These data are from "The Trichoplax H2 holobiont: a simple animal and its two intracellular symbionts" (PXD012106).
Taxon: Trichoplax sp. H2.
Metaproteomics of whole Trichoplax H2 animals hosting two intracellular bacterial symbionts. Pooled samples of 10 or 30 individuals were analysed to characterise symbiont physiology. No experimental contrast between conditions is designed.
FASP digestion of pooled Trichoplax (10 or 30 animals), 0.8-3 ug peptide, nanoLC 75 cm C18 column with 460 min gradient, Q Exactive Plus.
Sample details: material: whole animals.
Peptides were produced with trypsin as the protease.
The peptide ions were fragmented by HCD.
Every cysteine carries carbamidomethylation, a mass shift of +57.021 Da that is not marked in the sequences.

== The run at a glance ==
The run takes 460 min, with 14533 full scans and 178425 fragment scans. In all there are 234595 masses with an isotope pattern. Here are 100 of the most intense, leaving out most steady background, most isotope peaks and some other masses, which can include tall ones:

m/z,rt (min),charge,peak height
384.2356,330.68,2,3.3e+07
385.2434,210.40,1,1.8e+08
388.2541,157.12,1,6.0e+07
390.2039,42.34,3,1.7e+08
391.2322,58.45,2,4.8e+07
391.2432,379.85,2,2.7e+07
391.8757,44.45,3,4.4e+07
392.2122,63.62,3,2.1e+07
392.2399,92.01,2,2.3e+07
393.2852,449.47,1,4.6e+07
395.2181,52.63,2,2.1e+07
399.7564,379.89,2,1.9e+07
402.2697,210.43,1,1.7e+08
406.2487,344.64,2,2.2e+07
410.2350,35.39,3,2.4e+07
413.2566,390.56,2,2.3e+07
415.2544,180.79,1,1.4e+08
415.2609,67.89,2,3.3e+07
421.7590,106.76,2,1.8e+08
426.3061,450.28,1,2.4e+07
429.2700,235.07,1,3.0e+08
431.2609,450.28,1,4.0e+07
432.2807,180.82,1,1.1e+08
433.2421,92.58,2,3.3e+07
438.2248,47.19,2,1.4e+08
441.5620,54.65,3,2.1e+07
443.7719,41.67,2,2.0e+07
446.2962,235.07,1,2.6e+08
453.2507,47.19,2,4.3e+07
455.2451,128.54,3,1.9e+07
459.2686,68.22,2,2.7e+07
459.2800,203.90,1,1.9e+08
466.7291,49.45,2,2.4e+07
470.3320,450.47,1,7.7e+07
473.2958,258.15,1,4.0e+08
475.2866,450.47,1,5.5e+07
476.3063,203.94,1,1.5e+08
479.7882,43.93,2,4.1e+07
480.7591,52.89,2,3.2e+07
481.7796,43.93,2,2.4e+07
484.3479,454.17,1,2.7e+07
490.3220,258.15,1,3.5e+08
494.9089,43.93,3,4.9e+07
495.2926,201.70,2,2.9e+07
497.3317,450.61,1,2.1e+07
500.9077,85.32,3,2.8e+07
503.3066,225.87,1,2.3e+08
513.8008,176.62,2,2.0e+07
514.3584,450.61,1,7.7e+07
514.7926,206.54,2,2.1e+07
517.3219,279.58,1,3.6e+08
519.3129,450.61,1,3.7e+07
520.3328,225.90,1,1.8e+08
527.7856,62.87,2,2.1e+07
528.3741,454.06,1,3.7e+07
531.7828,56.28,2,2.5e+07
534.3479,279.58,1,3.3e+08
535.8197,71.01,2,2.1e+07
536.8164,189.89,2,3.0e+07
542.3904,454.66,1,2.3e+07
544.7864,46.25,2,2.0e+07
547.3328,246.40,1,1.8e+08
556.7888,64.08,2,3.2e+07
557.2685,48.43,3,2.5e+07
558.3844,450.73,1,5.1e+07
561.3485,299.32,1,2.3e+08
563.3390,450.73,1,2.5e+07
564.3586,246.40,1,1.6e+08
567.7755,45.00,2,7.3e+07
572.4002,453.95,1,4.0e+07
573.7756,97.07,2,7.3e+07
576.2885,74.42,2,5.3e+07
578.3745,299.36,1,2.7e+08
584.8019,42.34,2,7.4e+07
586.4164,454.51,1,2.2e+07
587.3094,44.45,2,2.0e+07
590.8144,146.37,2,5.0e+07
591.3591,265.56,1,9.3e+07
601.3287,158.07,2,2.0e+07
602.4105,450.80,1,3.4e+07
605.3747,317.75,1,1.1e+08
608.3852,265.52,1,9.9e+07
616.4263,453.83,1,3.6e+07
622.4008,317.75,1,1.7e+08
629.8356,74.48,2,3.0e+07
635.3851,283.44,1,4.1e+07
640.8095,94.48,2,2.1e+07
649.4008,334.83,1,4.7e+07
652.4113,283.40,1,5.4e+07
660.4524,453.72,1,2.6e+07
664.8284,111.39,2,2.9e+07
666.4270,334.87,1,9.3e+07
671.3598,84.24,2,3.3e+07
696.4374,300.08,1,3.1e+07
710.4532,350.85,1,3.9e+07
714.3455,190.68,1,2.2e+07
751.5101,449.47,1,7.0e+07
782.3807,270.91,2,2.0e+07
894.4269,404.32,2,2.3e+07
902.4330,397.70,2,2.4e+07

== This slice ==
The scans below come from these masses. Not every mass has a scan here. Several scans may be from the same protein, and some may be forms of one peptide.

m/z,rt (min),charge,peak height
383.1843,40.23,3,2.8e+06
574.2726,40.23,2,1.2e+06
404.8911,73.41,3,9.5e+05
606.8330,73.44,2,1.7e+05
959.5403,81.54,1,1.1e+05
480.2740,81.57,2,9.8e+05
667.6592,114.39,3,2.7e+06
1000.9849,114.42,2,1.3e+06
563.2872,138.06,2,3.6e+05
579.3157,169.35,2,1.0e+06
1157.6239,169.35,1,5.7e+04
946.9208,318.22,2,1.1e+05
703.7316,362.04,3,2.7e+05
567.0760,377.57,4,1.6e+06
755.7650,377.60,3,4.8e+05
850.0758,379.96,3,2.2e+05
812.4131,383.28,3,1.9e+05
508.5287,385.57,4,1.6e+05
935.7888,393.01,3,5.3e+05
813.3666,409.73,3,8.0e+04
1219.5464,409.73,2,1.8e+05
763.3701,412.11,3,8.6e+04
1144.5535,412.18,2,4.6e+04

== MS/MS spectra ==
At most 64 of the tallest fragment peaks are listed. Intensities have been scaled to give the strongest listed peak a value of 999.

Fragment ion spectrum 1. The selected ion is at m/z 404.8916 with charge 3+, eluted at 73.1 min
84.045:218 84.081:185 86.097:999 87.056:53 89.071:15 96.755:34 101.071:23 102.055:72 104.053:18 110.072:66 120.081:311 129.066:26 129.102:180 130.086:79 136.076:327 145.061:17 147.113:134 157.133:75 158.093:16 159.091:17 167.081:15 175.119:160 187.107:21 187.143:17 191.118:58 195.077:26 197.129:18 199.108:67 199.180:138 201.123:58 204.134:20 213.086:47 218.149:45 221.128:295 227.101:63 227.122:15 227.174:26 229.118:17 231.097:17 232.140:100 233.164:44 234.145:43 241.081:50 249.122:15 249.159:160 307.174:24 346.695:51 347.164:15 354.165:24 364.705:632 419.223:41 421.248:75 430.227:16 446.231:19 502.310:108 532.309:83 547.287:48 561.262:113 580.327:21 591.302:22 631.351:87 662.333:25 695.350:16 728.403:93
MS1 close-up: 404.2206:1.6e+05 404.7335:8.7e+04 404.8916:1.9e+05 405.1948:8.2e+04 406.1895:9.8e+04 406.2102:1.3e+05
Peak assignments: 175.119 y1, 502.310 y4, 631.351 y5, 728.403 y6, 364.705 y6²⁺, 421.248 y7²⁺, 158.093 y1-NH3, 307.174 y5-H2O²⁺, 241.081 b2-H2O, 354.165 b3-H2O, 102.055 a1, 231.097 a2, 84.045 E-H2O immonium, 84.081 K-NH3 immonium, 86.097 L/I immonium, 101.071 Q immonium
Ranking:
1. EELLPEAQKR | 99%
Protein: Enoyl-CoA delta isomerase 1, mitochondrial (TRIADDRAFT_60851, B3S9B9, Trichoplax adhaerens)

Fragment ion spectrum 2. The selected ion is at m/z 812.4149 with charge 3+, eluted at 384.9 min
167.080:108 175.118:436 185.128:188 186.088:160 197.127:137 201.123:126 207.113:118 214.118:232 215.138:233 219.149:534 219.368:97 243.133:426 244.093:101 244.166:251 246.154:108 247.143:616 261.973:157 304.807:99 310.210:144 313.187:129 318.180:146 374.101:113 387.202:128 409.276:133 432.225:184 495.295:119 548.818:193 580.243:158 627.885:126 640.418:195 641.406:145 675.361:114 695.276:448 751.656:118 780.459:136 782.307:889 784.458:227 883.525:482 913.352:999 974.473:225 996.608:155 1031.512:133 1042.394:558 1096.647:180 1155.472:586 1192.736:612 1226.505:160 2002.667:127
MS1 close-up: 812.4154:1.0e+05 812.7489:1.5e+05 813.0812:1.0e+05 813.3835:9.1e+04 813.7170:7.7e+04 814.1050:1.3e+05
Peak assignments: 175.118 y1, 246.154 y2, 580.243 y5, 695.276 y6, 782.307 y7, 913.352 y8, 1042.394 y9, 1155.472 y10, 1226.505 y11, 1096.647 b11, 548.818 b11²⁺, 219.149 b5-H2O²⁺, 780.459 b8-H2O, 185.128 int. LA, 186.088 int. GQ, 197.127 int. IT-H2O, 214.118 int. VGG, 215.138 int. IT, 243.133 int. EI, 244.093 int. GGE, 313.187 int. QLA
Ranking:
1. KIVGGEITLGQLALEMSDCSSAR | 90%
Protein: Peptidyl-prolyl cis-trans isomerase (TRIADDRAFT_21648, B3RP35, Trichoplax adhaerens)

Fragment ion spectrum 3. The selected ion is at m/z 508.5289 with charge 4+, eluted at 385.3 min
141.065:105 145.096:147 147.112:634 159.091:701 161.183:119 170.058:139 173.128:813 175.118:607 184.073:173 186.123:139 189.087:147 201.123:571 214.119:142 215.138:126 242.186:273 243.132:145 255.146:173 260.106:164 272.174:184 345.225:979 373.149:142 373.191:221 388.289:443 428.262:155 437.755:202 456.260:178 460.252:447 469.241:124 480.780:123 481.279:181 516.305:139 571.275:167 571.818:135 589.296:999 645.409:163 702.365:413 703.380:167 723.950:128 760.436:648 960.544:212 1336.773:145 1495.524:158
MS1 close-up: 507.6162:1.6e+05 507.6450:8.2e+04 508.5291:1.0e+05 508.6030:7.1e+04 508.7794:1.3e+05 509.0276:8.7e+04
Peak assignments: 147.112 y1, 388.289 y3, 645.409 y5, 760.436 y6, 960.544 y8, 480.780 y8²⁺, 516.305 y9²⁺, 242.186 b2, 428.262 b3, 571.818 y10-H2O²⁺, 373.149 int. DAW, 159.091 W immonium
Ranking:
1. IKWITDNEATVDAWLKK | 99%
Protein: Aminopeptidase (TRIADDRAFT_35766, B3RU54, Trichoplax adhaerens)

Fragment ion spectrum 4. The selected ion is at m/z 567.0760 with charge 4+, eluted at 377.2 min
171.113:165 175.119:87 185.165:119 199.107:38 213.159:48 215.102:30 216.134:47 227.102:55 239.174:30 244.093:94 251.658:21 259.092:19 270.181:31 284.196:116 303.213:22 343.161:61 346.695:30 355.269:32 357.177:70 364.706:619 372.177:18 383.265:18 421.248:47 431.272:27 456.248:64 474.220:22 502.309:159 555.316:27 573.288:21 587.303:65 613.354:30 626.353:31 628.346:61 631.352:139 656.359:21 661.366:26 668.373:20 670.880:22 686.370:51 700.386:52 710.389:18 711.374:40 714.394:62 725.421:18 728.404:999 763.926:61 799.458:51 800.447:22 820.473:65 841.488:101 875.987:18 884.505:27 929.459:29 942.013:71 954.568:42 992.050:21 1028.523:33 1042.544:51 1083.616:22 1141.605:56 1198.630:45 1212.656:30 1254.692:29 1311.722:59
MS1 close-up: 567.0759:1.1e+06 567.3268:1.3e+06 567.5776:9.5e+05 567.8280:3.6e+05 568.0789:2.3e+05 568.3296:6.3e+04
Relative to scan 1, the neutral mass is about 1052.62 Da heavier. The peaks in common include scan 1's y1, y4, y5, y6, y6²⁺ and y7²⁺.
Peak assignments: 175.119 y1, 303.213 y2, 431.272 y3, 502.309 y4, 251.658 y4²⁺, 631.352 y5, 728.404 y6, 364.706 y6²⁺, 841.488 y7, 421.248 y7²⁺, 954.568 y8, 1083.616 y9, 1212.656 y10, 670.880 y11²⁺, 714.394 y12²⁺, 763.926 y13²⁺, 820.473 y14²⁺, 884.505 y15²⁺, 942.013 y16²⁺, 628.346 y16³⁺, 661.366 y17³⁺, 171.113 b2, 284.196 b3, 383.265 b4, 626.353 b6, 1311.722 b12, 656.359 b12²⁺, 710.389 y6-H2O, 711.374 y6-NH3, 875.987 y15-NH3²⁺, 355.269 a4, 185.165 int. LV-CO, 199.107 int. PE-CO, 213.159 int. LV, 215.102 int. VD, 216.134 int. SK, 227.102 int. PE, 244.093 int. DQ, 259.092 int. EE, 270.181 int. GLV, 343.161 int. VDQ, 357.177 int. DQL, 372.177 int. EEL, 456.248 int. LVDQ, 474.220 int. SKEE
Ranking:
1. LGLVDQLVSKEELLPEAQKR | 99%
Protein: Enoyl-CoA delta isomerase 1, mitochondrial (TRIADDRAFT_60851, B3S9B9, Trichoplax adhaerens)

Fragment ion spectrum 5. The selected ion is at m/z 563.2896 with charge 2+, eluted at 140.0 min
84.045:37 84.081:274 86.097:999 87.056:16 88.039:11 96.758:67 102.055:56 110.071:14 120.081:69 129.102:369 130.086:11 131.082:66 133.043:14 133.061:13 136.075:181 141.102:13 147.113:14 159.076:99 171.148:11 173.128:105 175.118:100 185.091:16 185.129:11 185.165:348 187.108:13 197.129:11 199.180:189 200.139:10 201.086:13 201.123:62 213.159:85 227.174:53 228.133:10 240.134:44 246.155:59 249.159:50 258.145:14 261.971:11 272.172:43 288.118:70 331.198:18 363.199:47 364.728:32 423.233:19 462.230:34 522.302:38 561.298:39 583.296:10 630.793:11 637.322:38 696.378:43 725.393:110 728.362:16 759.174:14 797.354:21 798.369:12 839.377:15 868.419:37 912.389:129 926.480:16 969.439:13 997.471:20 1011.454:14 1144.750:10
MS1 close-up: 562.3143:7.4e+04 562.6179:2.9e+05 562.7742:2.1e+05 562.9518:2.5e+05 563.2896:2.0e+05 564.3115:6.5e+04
Peak assignments: 175.118 y1, 583.296 y5, 696.378 y6, 868.419 y8, 997.471 y9, 258.145 b2, 240.134 b2-H2O, 84.045 E-H2O immonium, 84.081 K-NH3 immonium, 86.097 L/I immonium, 88.039 D immonium, 102.055 E immonium, 120.081 F immonium
Ranking:
1. KEGDLGFFGR | 65%
Protein: Peptidyl-prolyl cis-trans isomerase (TRIADDRAFT_21648, B3RP35, Trichoplax adhaerens), if the peptide is right
Looks chimeric with: IVDCDVFTR (2+), giving 213.159 b2, 423.233 y3, 522.302 y4, 797.354 y6, 912.389 y7, 1011.454 y8

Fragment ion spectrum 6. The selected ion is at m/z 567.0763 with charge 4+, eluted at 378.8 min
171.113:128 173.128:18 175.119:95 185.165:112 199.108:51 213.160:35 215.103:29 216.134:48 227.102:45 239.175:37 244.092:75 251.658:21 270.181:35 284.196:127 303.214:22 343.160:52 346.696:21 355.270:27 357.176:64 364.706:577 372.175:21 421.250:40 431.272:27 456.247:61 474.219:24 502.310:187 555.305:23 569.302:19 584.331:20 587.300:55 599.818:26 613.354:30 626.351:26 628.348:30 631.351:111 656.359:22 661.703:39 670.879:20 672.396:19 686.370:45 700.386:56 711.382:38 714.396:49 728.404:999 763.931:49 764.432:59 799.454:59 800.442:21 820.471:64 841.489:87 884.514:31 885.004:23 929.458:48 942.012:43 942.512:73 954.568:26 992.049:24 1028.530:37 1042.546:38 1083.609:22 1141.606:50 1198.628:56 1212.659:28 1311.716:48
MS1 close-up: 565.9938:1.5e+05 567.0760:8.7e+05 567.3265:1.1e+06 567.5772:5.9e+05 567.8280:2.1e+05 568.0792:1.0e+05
The same precursor as scan 4, but 2 min later. Recurring here: that scan's y9, y10, y11²⁺, y12²⁺, y13²⁺, y14²⁺, y16²⁺ and y16³⁺.
Peak assignments: 175.119 y1, 303.214 y2, 431.272 y3, 502.310 y4, 251.658 y4²⁺, 631.351 y5, 728.404 y6, 364.706 y6²⁺, 841.489 y7, 421.250 y7²⁺, 954.568 y8, 1083.609 y9, 1212.659 y10, 670.879 y11²⁺, 714.396 y12²⁺, 763.931 y13²⁺, 820.471 y14²⁺, 942.012 y16²⁺, 628.348 y16³⁺, 171.113 b2, 284.196 b3, 626.351 b6, 1311.716 b12, 656.359 b12²⁺, 711.382 y6-NH3, 185.165 int. LV-CO, 199.108 int. PE-CO, 213.160 int. LV, 215.103 int. VD, 216.134 int. SK, 227.102 int. PE, 244.092 int. DQ, 270.181 int. GLV, 343.160 int. VDQ, 357.176 int. DQL, 372.175 int. EEL, 456.247 int. LVDQ, 474.219 int. SKEE, 764.432 y13²⁺ 13C, 942.512 y16²⁺ 13C
Ranking:
1. LGLVDQLVSKEELLPEAQKR | 99%
Protein: Enoyl-CoA delta isomerase 1, mitochondrial (TRIADDRAFT_60851, B3S9B9, Trichoplax adhaerens)

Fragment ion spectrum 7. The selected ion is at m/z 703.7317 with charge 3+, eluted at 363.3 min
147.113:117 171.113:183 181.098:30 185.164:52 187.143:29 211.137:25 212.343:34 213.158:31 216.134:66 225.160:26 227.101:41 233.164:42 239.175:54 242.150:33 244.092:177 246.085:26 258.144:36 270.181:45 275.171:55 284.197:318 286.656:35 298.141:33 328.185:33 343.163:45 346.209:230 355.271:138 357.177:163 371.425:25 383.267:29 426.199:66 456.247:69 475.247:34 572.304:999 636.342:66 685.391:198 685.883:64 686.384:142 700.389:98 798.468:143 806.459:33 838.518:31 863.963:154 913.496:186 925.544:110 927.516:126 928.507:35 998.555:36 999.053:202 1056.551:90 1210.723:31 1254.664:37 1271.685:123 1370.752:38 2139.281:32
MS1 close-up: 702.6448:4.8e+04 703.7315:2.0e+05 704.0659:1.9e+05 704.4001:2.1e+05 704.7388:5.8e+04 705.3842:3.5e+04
Relative to scan 4, the neutral mass is about 156.10 Da lighter. The peaks in common include scan 4's b2, b3 and b4. Shifted by that mass: scan 4's y2 to 147.113 (y1 here), y3 to 275.171 (y2 here), y4 to 346.209 (y3 here), y5 to 475.247 (y4 here), y6 to 572.304 (y5 here).
Peak assignments: 147.113 y1, 275.171 y2, 346.209 y3, 475.247 y4, 572.304 y5, 286.656 y5²⁺, 685.391 y6, 798.468 y7, 927.516 y8, 1056.551 y9, 1271.685 y11, 636.342 y11²⁺, 1370.752 y12, 685.883 y12²⁺, 806.459 y14²⁺, 863.963 y15²⁺, 913.496 y16²⁺, 998.555 y18²⁺, 171.113 b2, 284.197 b3, 383.267 b4, 838.518 b8, 925.544 b9, 258.144 y2-NH3, 1254.664 y11-NH3, 355.271 a4, 185.164 int. LV-CO, 213.158 int. LV, 216.134 int. SK, 227.101 int. PE, 242.150 int. QL, 244.092 int. DQ, 270.181 int. GLV, 298.141 int. PEA, 328.185 int. LVD, 343.163 int. VDQ, 357.177 int. DQL, 426.199 int. PEAQ, 456.247 int. LVDQ
Ranking:
1. LGLVDQLVSKEELLPEAQK | 99%
Protein: Enoyl-CoA delta isomerase 1, mitochondrial (TRIADDRAFT_60851, B3S9B9, Trichoplax adhaerens)

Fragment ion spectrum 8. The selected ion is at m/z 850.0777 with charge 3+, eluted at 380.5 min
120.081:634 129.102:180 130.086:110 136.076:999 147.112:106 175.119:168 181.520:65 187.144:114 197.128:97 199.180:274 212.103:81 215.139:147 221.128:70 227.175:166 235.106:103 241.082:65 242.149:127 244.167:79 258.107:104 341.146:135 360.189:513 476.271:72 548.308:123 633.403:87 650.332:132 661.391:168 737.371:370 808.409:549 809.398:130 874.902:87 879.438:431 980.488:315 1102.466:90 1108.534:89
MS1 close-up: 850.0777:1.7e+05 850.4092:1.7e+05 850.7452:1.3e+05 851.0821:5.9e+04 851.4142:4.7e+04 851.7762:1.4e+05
Peak assignments: 147.112 y1, 476.271 y4, 650.332 y6, 737.371 y7, 808.409 y8, 879.438 y9, 980.488 y10, 1108.534 y11, 215.139 b2, 548.308 b5, 661.391 b6, 129.102 y1-H2O, 130.086 y1-NH3, 197.128 b2-H2O, 360.189 b3-H2O, 187.144 a2, 258.107 int. EQ, 120.081 F immonium, 136.076 Y immonium
Ranking:
1. LTYVALDFEQEMQTAASSSSLEK | 99%
Protein: Non-muscle actin 6.2 (TRIADDRAFT_63375, B3S5E4, Trichoplax adhaerens)

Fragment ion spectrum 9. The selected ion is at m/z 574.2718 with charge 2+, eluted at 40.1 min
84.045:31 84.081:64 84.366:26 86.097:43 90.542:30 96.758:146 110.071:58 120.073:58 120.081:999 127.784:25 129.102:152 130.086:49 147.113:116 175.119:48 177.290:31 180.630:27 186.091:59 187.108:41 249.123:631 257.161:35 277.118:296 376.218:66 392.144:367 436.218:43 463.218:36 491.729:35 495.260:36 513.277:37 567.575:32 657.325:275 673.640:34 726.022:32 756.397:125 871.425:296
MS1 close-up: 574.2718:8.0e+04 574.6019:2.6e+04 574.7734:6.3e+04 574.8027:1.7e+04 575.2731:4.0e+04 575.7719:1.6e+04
Peak assignments: 147.113 y1, 376.218 y3, 513.277 y4, 657.325 y6, 756.397 y7, 871.425 y8, 436.218 y8²⁺, 277.118 b2, 392.144 b3, 129.102 y1-H2O, 130.086 y1-NH3, 257.161 y2-H2O, 495.260 y4-H2O, 491.729 y9-H2O²⁺, 249.123 a2, 84.045 E-H2O immonium, 84.081 K-NH3 immonium, 110.071 H immonium, 120.081 F immonium
Ranking:
1. FEDVGSHTQK | 99%
Protein: Aminopeptidase (TRIADDRAFT_35766, B3RU54, Trichoplax adhaerens)

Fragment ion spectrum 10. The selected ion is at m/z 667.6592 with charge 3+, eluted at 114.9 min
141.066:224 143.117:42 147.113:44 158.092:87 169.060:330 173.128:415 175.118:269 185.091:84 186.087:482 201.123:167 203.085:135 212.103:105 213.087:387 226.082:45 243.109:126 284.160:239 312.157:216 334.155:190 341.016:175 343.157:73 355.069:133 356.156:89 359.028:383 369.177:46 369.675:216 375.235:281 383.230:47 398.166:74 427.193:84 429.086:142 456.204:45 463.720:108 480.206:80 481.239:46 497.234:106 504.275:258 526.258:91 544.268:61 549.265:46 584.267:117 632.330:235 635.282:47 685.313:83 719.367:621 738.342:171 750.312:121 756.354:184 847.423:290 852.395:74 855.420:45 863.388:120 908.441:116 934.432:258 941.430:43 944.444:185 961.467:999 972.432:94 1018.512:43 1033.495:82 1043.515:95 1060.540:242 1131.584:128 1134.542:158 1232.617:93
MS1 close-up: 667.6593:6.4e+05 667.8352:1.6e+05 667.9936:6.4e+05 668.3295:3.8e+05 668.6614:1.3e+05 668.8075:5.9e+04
Peak assignments: 175.118 y1, 375.235 y3, 504.275 y4, 632.330 y5, 719.367 y6, 847.423 y7, 961.467 y8, 481.239 y8²⁺, 1060.540 y9, 1131.584 y10, 1232.617 y11, 908.441 y18²⁺, 186.087 b2, 398.166 b4, 497.234 b5, 941.430 b11, 944.444 y8-NH3, 1043.515 y9-NH3, 169.060 b2-NH3, 480.206 b5-NH3, 158.092 a2, 173.128 int. SI-CO, 185.091 int. PD-CO, 201.123 int. SI, 212.103 int. NP, 213.087 int. PD, 243.109 int. NQ, 312.157 int. PDV, 369.177 int. PDVG, 456.204 int. PDVGS
Ranking:
1. ANPDVGSGATAVNQSQESIR | 99%
Protein: Aminopeptidase (TRIADDRAFT_35766, B3RU54, Trichoplax adhaerens)

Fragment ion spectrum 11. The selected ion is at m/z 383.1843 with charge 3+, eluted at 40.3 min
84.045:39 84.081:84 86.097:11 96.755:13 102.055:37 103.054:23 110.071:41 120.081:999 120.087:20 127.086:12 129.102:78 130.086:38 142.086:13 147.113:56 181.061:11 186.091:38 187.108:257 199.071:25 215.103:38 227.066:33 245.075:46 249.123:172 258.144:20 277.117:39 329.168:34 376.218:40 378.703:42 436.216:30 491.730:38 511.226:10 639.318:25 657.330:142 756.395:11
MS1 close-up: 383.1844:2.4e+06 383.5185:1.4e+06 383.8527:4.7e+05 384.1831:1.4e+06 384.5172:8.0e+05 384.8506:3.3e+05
The same neutral mass as scan 9, at another charge and at about the same time. Shared peaks include scan 9's b2, y1, y3, y6, y7 and y8²⁺.
Peak assignments: 147.113 y1, 376.218 y3, 657.330 y6, 329.168 y6²⁺, 756.395 y7, 378.703 y7²⁺, 436.216 y8²⁺, 277.117 b2, 129.102 y1-H2O, 130.086 y1-NH3, 258.144 y2-NH3, 639.318 y6-H2O, 491.730 y9-H2O²⁺, 249.123 a2, 187.108 int. DV-CO, 215.103 int. DV, 227.066 int. ED-H2O, 245.075 int. ED, 84.045 E-H2O immonium, 84.081 K-NH3 immonium, 102.055 E immonium, 110.071 H immonium, 120.081 F immonium
Ranking:
1. FEDVGSHTQK | 99%
Protein: Aminopeptidase (TRIADDRAFT_35766, B3RU54, Trichoplax adhaerens)

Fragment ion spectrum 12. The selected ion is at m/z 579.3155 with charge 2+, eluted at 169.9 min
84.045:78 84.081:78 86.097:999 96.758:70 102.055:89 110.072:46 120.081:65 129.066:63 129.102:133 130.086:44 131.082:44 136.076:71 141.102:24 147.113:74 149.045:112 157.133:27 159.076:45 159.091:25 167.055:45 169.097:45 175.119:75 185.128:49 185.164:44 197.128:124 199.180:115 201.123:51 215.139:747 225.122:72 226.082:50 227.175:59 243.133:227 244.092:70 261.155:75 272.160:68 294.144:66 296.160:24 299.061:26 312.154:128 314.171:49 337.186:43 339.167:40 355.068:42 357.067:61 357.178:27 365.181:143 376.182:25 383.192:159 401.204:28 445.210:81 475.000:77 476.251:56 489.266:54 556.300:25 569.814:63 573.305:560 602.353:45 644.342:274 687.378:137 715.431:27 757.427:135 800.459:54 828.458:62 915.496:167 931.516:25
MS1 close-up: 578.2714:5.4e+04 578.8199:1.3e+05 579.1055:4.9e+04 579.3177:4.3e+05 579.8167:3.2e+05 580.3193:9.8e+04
Peak assignments: 147.113 y1, 476.251 y4, 573.305 y5, 644.342 y6, 757.427 y7, 828.458 y8, 915.496 y9, 243.133 b2, 401.204 b4, 129.102 y1-H2O, 130.086 y1-NH3, 225.122 b2-H2O, 312.154 b3-H2O, 383.192 b4-H2O, 102.055 a1, 215.139 a2, 131.082 int. SA-CO, 141.102 int. AP-CO, 157.133 int. AL-CO, 159.076 int. SA, 169.097 int. AP, 185.128 int. AL, 201.123 int. IS, 272.160 int. ISA, 296.160 int. PPT, 84.045 E-H2O immonium, 84.081 K-NH3 immonium, 86.097 L/I immonium
Ranking:
1. EISALAPPTMK | 99%
Protein: Non-muscle actin 6.2 (TRIADDRAFT_63375, B3S5E4, Trichoplax adhaerens)

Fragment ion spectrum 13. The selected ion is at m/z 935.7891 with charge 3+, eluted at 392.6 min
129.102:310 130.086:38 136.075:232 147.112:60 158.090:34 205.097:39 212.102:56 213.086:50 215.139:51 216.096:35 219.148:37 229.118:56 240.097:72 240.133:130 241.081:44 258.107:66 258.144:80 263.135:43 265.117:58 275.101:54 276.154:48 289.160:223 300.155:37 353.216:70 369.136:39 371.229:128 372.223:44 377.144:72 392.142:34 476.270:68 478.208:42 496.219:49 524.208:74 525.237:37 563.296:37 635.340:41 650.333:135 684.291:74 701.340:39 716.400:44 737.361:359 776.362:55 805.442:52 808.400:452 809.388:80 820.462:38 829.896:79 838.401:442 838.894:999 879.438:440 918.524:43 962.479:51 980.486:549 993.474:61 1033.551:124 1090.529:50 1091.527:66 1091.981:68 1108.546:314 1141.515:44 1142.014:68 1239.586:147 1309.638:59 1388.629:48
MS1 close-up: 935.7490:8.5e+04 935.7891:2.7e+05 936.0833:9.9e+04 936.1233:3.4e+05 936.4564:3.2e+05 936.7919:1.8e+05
Relative to scan 8, the neutral mass is about 257.13 Da heavier. Recurring here: scan 8's y1, y4, y6, y7, y8, y9, y10 and y11. Shifted by that mass: that scan's b5 to 805.442 (b7 here), b6 to 918.524 (b8 here).
Peak assignments: 147.112 y1, 276.154 y2, 476.270 y4, 563.296 y5, 650.333 y6, 737.361 y7, 808.400 y8, 879.438 y9, 980.486 y10, 1108.546 y11, 1239.586 y12, 258.144 b2, 371.229 b3, 635.340 b5, 805.442 b7, 918.524 b8, 1033.551 b9, 129.102 y1-H2O, 130.086 y1-NH3, 962.479 y10-H2O, 1090.529 y11-H2O, 1091.527 y11-NH3, 240.133 b2-H2O, 353.216 b3-H2O, 716.400 b6-H2O, 215.139 int. LT, 229.118 int. LD, 240.097 int. EQ-H2O, 258.107 int. EQ, 265.117 int. TY, 300.155 int. ALD, 392.142 int. DFE, 136.075 Y immonium
Ranking:
1. EKLTYVALDFEQEMQTAASSSSLEK | 99%
Protein: Non-muscle actin 6.2 (TRIADDRAFT_63375, B3S5E4, Trichoplax adhaerens)

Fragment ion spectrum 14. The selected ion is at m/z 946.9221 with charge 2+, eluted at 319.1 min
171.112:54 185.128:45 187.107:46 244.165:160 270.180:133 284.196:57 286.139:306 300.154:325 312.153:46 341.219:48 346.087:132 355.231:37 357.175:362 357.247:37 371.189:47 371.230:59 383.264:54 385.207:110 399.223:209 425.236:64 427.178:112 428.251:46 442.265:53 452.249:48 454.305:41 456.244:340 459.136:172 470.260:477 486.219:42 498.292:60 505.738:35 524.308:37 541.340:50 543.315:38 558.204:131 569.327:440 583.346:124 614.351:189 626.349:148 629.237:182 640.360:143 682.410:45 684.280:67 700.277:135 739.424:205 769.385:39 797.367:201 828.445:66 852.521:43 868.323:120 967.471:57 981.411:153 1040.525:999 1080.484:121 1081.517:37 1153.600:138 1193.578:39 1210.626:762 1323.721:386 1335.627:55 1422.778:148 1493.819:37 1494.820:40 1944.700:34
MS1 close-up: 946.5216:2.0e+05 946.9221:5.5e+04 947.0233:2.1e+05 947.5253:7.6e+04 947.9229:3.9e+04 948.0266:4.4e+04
Peak assignments: 868.323 y8, 981.411 y9, 1080.484 y10, 1193.578 y11, 1335.627 y13, 459.136 b4, 558.204 b5, 629.237 b6, 700.277 b7
Ranking:
1. (ac)-ADDDVAALVIDNGSGMCK | 90%
Protein: Non-muscle actin 6.2 (TRIADDRAFT_63375, B3S5E4, Trichoplax adhaerens)
Looks chimeric with: IADVAVIGIPDVDAGELPK (2+), giving 185.128 b2, 244.165 y2, 300.154 b3, 357.247 y3, 399.223 b4, 470.260 b5, 543.315 y5, 569.327 b6, 614.351 y6, 682.410 b7, 828.445 y8, 852.521 b9, 1040.525 y10, 1210.626 y12, 1323.721 y13, 1422.778 y14, 1493.819 y15

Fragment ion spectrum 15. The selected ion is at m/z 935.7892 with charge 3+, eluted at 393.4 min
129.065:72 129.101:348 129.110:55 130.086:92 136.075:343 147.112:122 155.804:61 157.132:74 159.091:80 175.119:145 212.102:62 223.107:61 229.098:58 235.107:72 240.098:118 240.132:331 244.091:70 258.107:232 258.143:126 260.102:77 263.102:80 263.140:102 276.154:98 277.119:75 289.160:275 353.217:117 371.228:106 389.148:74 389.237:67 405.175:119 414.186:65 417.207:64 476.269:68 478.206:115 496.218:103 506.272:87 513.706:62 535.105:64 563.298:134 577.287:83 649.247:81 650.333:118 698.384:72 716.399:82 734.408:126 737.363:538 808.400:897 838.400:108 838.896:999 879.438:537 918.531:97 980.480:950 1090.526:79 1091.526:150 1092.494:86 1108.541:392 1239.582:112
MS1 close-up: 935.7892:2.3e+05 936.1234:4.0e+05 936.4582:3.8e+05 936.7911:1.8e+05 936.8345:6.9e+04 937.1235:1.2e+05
Same precursor as scan 13. Recurring here: that scan's y5, y6, y7, y8, y9, y10, y11 and y12.
Peak assignments: 147.112 y1, 276.154 y2, 389.237 y3, 476.269 y4, 563.298 y5, 650.333 y6, 737.363 y7, 808.400 y8, 879.438 y9, 980.480 y10, 1108.541 y11, 1239.582 y12, 258.143 b2, 371.228 b3, 734.408 b6, 918.531 b8, 129.101 y1-H2O, 130.086 y1-NH3, 1090.526 y11-H2O, 1091.526 y11-NH3, 240.132 b2-H2O, 353.217 b3-H2O, 716.399 b6-H2O, 235.107 int. DF-CO, 240.098 int. EQ-H2O, 258.107 int. EQ, 263.102 int. DF, 263.140 int. YV, 277.119 int. FE, 389.148 int. QEM, 405.175 int. FEQ, 136.075 Y immonium
Ranking:
1. EKLTYVALDFEQEMQTAASSSSLEK | 99%
Protein: Non-muscle actin 6.2 (TRIADDRAFT_63375, B3S5E4, Trichoplax adhaerens)

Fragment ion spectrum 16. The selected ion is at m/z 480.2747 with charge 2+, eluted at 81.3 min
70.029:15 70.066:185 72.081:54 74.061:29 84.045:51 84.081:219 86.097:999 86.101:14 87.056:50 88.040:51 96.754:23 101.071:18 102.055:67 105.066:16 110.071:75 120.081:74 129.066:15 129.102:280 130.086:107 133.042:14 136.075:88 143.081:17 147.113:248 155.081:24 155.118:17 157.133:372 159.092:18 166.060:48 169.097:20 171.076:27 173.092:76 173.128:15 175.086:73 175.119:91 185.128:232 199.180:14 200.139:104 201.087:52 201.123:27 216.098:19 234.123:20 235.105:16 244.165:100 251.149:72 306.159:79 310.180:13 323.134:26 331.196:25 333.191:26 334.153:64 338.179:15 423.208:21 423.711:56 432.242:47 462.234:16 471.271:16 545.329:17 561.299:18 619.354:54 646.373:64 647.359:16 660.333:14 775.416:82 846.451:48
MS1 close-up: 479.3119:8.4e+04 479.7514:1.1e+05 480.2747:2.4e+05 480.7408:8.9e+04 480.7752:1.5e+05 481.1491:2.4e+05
Peak assignments: 147.113 y1, 244.165 y2, 331.196 y3, 432.242 y4, 545.329 y5, 646.373 y6, 775.416 y7, 846.451 y8, 185.128 b2, 129.102 y1-H2O, 130.086 y1-NH3, 157.133 a2, 471.271 p-H2O²⁺, 173.092 int. AE-CO, 201.087 int. AE, 70.066 P immonium, 74.061 T immonium, 84.045 E-H2O immonium, 84.081 K-NH3 immonium, 86.097 L/I immonium, 102.055 E immonium
Ranking:
1. LAETLTSPK | 99%
Protein: Enoyl-CoA delta isomerase 1, mitochondrial (TRIADDRAFT_60851, B3S9B9, Trichoplax adhaerens)

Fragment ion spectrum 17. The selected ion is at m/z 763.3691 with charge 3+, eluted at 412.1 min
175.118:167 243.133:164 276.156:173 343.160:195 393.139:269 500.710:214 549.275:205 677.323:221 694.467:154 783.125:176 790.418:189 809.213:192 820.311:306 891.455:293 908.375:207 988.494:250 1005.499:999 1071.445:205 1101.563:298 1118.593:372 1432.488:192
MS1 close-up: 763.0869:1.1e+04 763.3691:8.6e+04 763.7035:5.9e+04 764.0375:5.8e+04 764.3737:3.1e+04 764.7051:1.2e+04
Peak assignments: 276.156 y2, 549.275 y4, 677.323 y5, 790.418 y6, 891.455 y7, 1005.499 y8, 1118.593 y9, 393.139 b3, 1071.445 b9, 988.494 y8-NH3, 1101.563 y9-NH3, 820.311 b7-NH3, 243.133 int. EL
Ranking:
1. YDNMAELYAVINTLQCLEK | 99%
Protein: Vacuolar protein sorting-associated protein 28 homolog (TRIADDRAFT_22070, B3RRJ1, Trichoplax adhaerens)

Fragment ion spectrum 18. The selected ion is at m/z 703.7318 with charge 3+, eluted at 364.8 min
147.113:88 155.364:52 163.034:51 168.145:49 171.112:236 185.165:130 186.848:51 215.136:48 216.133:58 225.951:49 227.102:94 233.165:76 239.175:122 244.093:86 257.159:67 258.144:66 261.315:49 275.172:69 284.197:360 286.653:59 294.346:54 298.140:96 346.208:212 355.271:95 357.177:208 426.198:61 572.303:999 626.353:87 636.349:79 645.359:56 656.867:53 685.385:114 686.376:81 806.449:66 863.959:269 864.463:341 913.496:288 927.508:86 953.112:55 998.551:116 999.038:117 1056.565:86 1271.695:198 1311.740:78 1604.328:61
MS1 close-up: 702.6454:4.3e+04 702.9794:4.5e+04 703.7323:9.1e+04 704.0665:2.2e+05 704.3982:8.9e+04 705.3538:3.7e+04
Same precursor as scan 7, but 2 min later. The peaks in common include scan 7's y8, y9, y11, y11²⁺, y14²⁺, y15²⁺, y16²⁺ and y18²⁺.
Peak assignments: 147.113 y1, 275.172 y2, 346.208 y3, 572.303 y5, 286.653 y5²⁺, 685.385 y6, 927.508 y8, 1056.565 y9, 1271.695 y11, 636.349 y11²⁺, 806.449 y14²⁺, 863.959 y15²⁺, 913.496 y16²⁺, 998.551 y18²⁺, 171.112 b2, 284.197 b3, 626.353 b6, 257.159 y2-H2O, 258.144 y2-NH3, 216.133 int. SK, 227.102 int. PE, 244.093 int. DQ, 298.140 int. PEA, 357.177 int. DQL, 426.198 int. PEAQ, 864.463 y15²⁺ 13C
Ranking:
1. LGLVDQLVSKEELLPEAQK | 99%
Protein: Enoyl-CoA delta isomerase 1, mitochondrial (TRIADDRAFT_60851, B3S9B9, Trichoplax adhaerens)

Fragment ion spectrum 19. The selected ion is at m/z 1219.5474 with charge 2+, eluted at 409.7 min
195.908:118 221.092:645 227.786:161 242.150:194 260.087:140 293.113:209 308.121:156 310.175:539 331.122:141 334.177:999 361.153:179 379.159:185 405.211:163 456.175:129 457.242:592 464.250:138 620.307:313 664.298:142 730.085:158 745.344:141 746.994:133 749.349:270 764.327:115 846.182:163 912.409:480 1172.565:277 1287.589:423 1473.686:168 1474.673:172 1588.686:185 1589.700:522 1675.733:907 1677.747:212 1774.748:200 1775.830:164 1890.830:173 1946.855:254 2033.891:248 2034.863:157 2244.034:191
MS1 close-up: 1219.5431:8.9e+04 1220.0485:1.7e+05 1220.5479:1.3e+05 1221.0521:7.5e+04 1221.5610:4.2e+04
Peak assignments: 310.175 y2, 457.242 y3, 620.307 y4, 749.349 y5, 912.409 y6, 1172.565 y8, 1287.589 y9, 1473.686 y10, 1588.686 y11, 1675.733 y12, 1946.855 y15, 2033.891 y16, 221.092 b2, 334.177 b3, 405.211 b4, 664.298 b7, 745.344 b8-H2O, 242.150 int. GIA, 260.087 int. SGD, 293.113 int. YE, 331.122 int. ASGD, 456.175 int. YEY
Ranking:
1. YGIASGDVSDWDFLYEYFYK | 99%
Protein: Aminopeptidase (TRIADDRAFT_35766, B3RU54, Trichoplax adhaerens)

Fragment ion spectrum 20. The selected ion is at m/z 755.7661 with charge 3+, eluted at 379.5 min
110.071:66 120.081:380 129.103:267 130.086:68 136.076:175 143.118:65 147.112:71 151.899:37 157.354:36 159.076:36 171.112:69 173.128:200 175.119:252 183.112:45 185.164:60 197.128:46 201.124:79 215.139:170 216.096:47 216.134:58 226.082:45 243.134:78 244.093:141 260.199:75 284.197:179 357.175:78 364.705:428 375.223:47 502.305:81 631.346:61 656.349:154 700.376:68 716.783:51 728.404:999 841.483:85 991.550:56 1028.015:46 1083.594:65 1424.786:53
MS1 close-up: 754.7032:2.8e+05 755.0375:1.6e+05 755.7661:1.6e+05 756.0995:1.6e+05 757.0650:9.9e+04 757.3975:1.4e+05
Same neutral mass as scan 6, in a different charge state. The peaks in common include that scan's b3, b12²⁺, y1, y4, y5, y6, y6²⁺ and y7.
Peak assignments: 175.119 y1, 502.305 y4, 631.346 y5, 728.404 y6, 364.705 y6²⁺, 841.483 y7, 991.550 y17²⁺, 171.112 b2, 284.197 b3, 656.349 b12²⁺, 1424.786 b13, 143.118 a2, 215.139 int. EL-CO, 216.096 int. DQ-CO, 216.134 int. SK, 243.134 int. EL, 244.093 int. DQ, 357.175 int. DQL
Ranking:
1. LGLVDQLVSKEELLPEAQKR | 90%
Protein: Enoyl-CoA delta isomerase 1, mitochondrial (TRIADDRAFT_60851, B3S9B9, Trichoplax adhaerens)

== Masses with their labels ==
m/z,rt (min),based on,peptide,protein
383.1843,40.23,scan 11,FEDVGSHTQK,Aminopeptidase (B3RU54)
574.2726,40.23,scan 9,FEDVGSHTQK,Aminopeptidase (B3RU54)
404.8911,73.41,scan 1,EELLPEAQKR,"Enoyl-CoA delta isomerase 1, mitochondrial (B3S9B9)"
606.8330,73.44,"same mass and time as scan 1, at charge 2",EELLPEAQKR,"Enoyl-CoA delta isomerase 1, mitochondrial (B3S9B9)"
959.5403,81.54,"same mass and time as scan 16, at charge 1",LAETLTSPK,"Enoyl-CoA delta isomerase 1, mitochondrial (B3S9B9)"
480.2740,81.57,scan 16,LAETLTSPK,"Enoyl-CoA delta isomerase 1, mitochondrial (B3S9B9)"
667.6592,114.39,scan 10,ANPDVGSGATAVNQSQESIR,Aminopeptidase (B3RU54)
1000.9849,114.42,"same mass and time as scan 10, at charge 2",ANPDVGSGATAVNQSQESIR,Aminopeptidase (B3RU54)
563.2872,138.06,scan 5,KEGDLGFFGR (uncertain),"Peptidyl-prolyl cis-trans isomerase (B3RP35), if the peptide is right"
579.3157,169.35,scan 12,EISALAPPTMK,Non-muscle actin 6.2 (B3S5E4)
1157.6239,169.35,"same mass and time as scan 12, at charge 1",EISALAPPTMK,Non-muscle actin 6.2 (B3S5E4)
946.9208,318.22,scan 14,(ac)-ADDDVAALVIDNGSGMCK,Non-muscle actin 6.2 (B3S5E4)
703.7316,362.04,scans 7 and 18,LGLVDQLVSKEELLPEAQK,"Enoyl-CoA delta isomerase 1, mitochondrial (B3S9B9)"
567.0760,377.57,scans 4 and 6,LGLVDQLVSKEELLPEAQKR,"Enoyl-CoA delta isomerase 1, mitochondrial (B3S9B9)"
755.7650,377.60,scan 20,LGLVDQLVSKEELLPEAQKR,"Enoyl-CoA delta isomerase 1, mitochondrial (B3S9B9)"
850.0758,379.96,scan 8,LTYVALDFEQEMQTAASSSSLEK,Non-muscle actin 6.2 (B3S5E4)
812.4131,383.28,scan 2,KIVGGEITLGQLALEMSDCSSAR,Peptidyl-prolyl cis-trans isomerase (B3RP35)
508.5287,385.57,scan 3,IKWITDNEATVDAWLKK,Aminopeptidase (B3RU54)
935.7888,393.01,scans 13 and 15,EKLTYVALDFEQEMQTAASSSSLEK,Non-muscle actin 6.2 (B3S5E4)
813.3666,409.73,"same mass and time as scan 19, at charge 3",YGIASGDVSDWDFLYEYFYK,Aminopeptidase (B3RU54)
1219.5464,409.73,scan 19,YGIASGDVSDWDFLYEYFYK,Aminopeptidase (B3RU54)
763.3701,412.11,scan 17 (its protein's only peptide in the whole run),YDNMAELYAVINTLQCLEK,Vacuolar protein sorting-associated protein 28 homolog (B3RRJ1) (rests on one peptide)
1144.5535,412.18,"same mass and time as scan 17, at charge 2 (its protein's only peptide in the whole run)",YDNMAELYAVINTLQCLEK,Vacuolar protein sorting-associated protein 28 homolog (B3RRJ1) (rests on one peptide)

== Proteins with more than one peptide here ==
- Scans 1, 4, 6, 7, 16, 18 and 20: 4 peptides of Enoyl-CoA delta isomerase 1, mitochondrial (TRIADDRAFT_60851, B3S9B9, Trichoplax adhaerens). These scans cover residues 181-200 and 238-246 of its 263 residues.
- Scans 3, 9, 10, 11 and 19: 4 peptides of Aminopeptidase (TRIADDRAFT_35766, B3RU54, Trichoplax adhaerens). These scans cover residues 692-701, 750-769, 875-894 and 897-913 of its 916 residues.
- Scans 8, 12, 13, 14 and 15: 4 peptides of Non-muscle actin 6.2 (TRIADDRAFT_63375, B3S5E4, Trichoplax adhaerens). These scans cover residues 2-19, 215-239 and 317-327 of its 376 residues.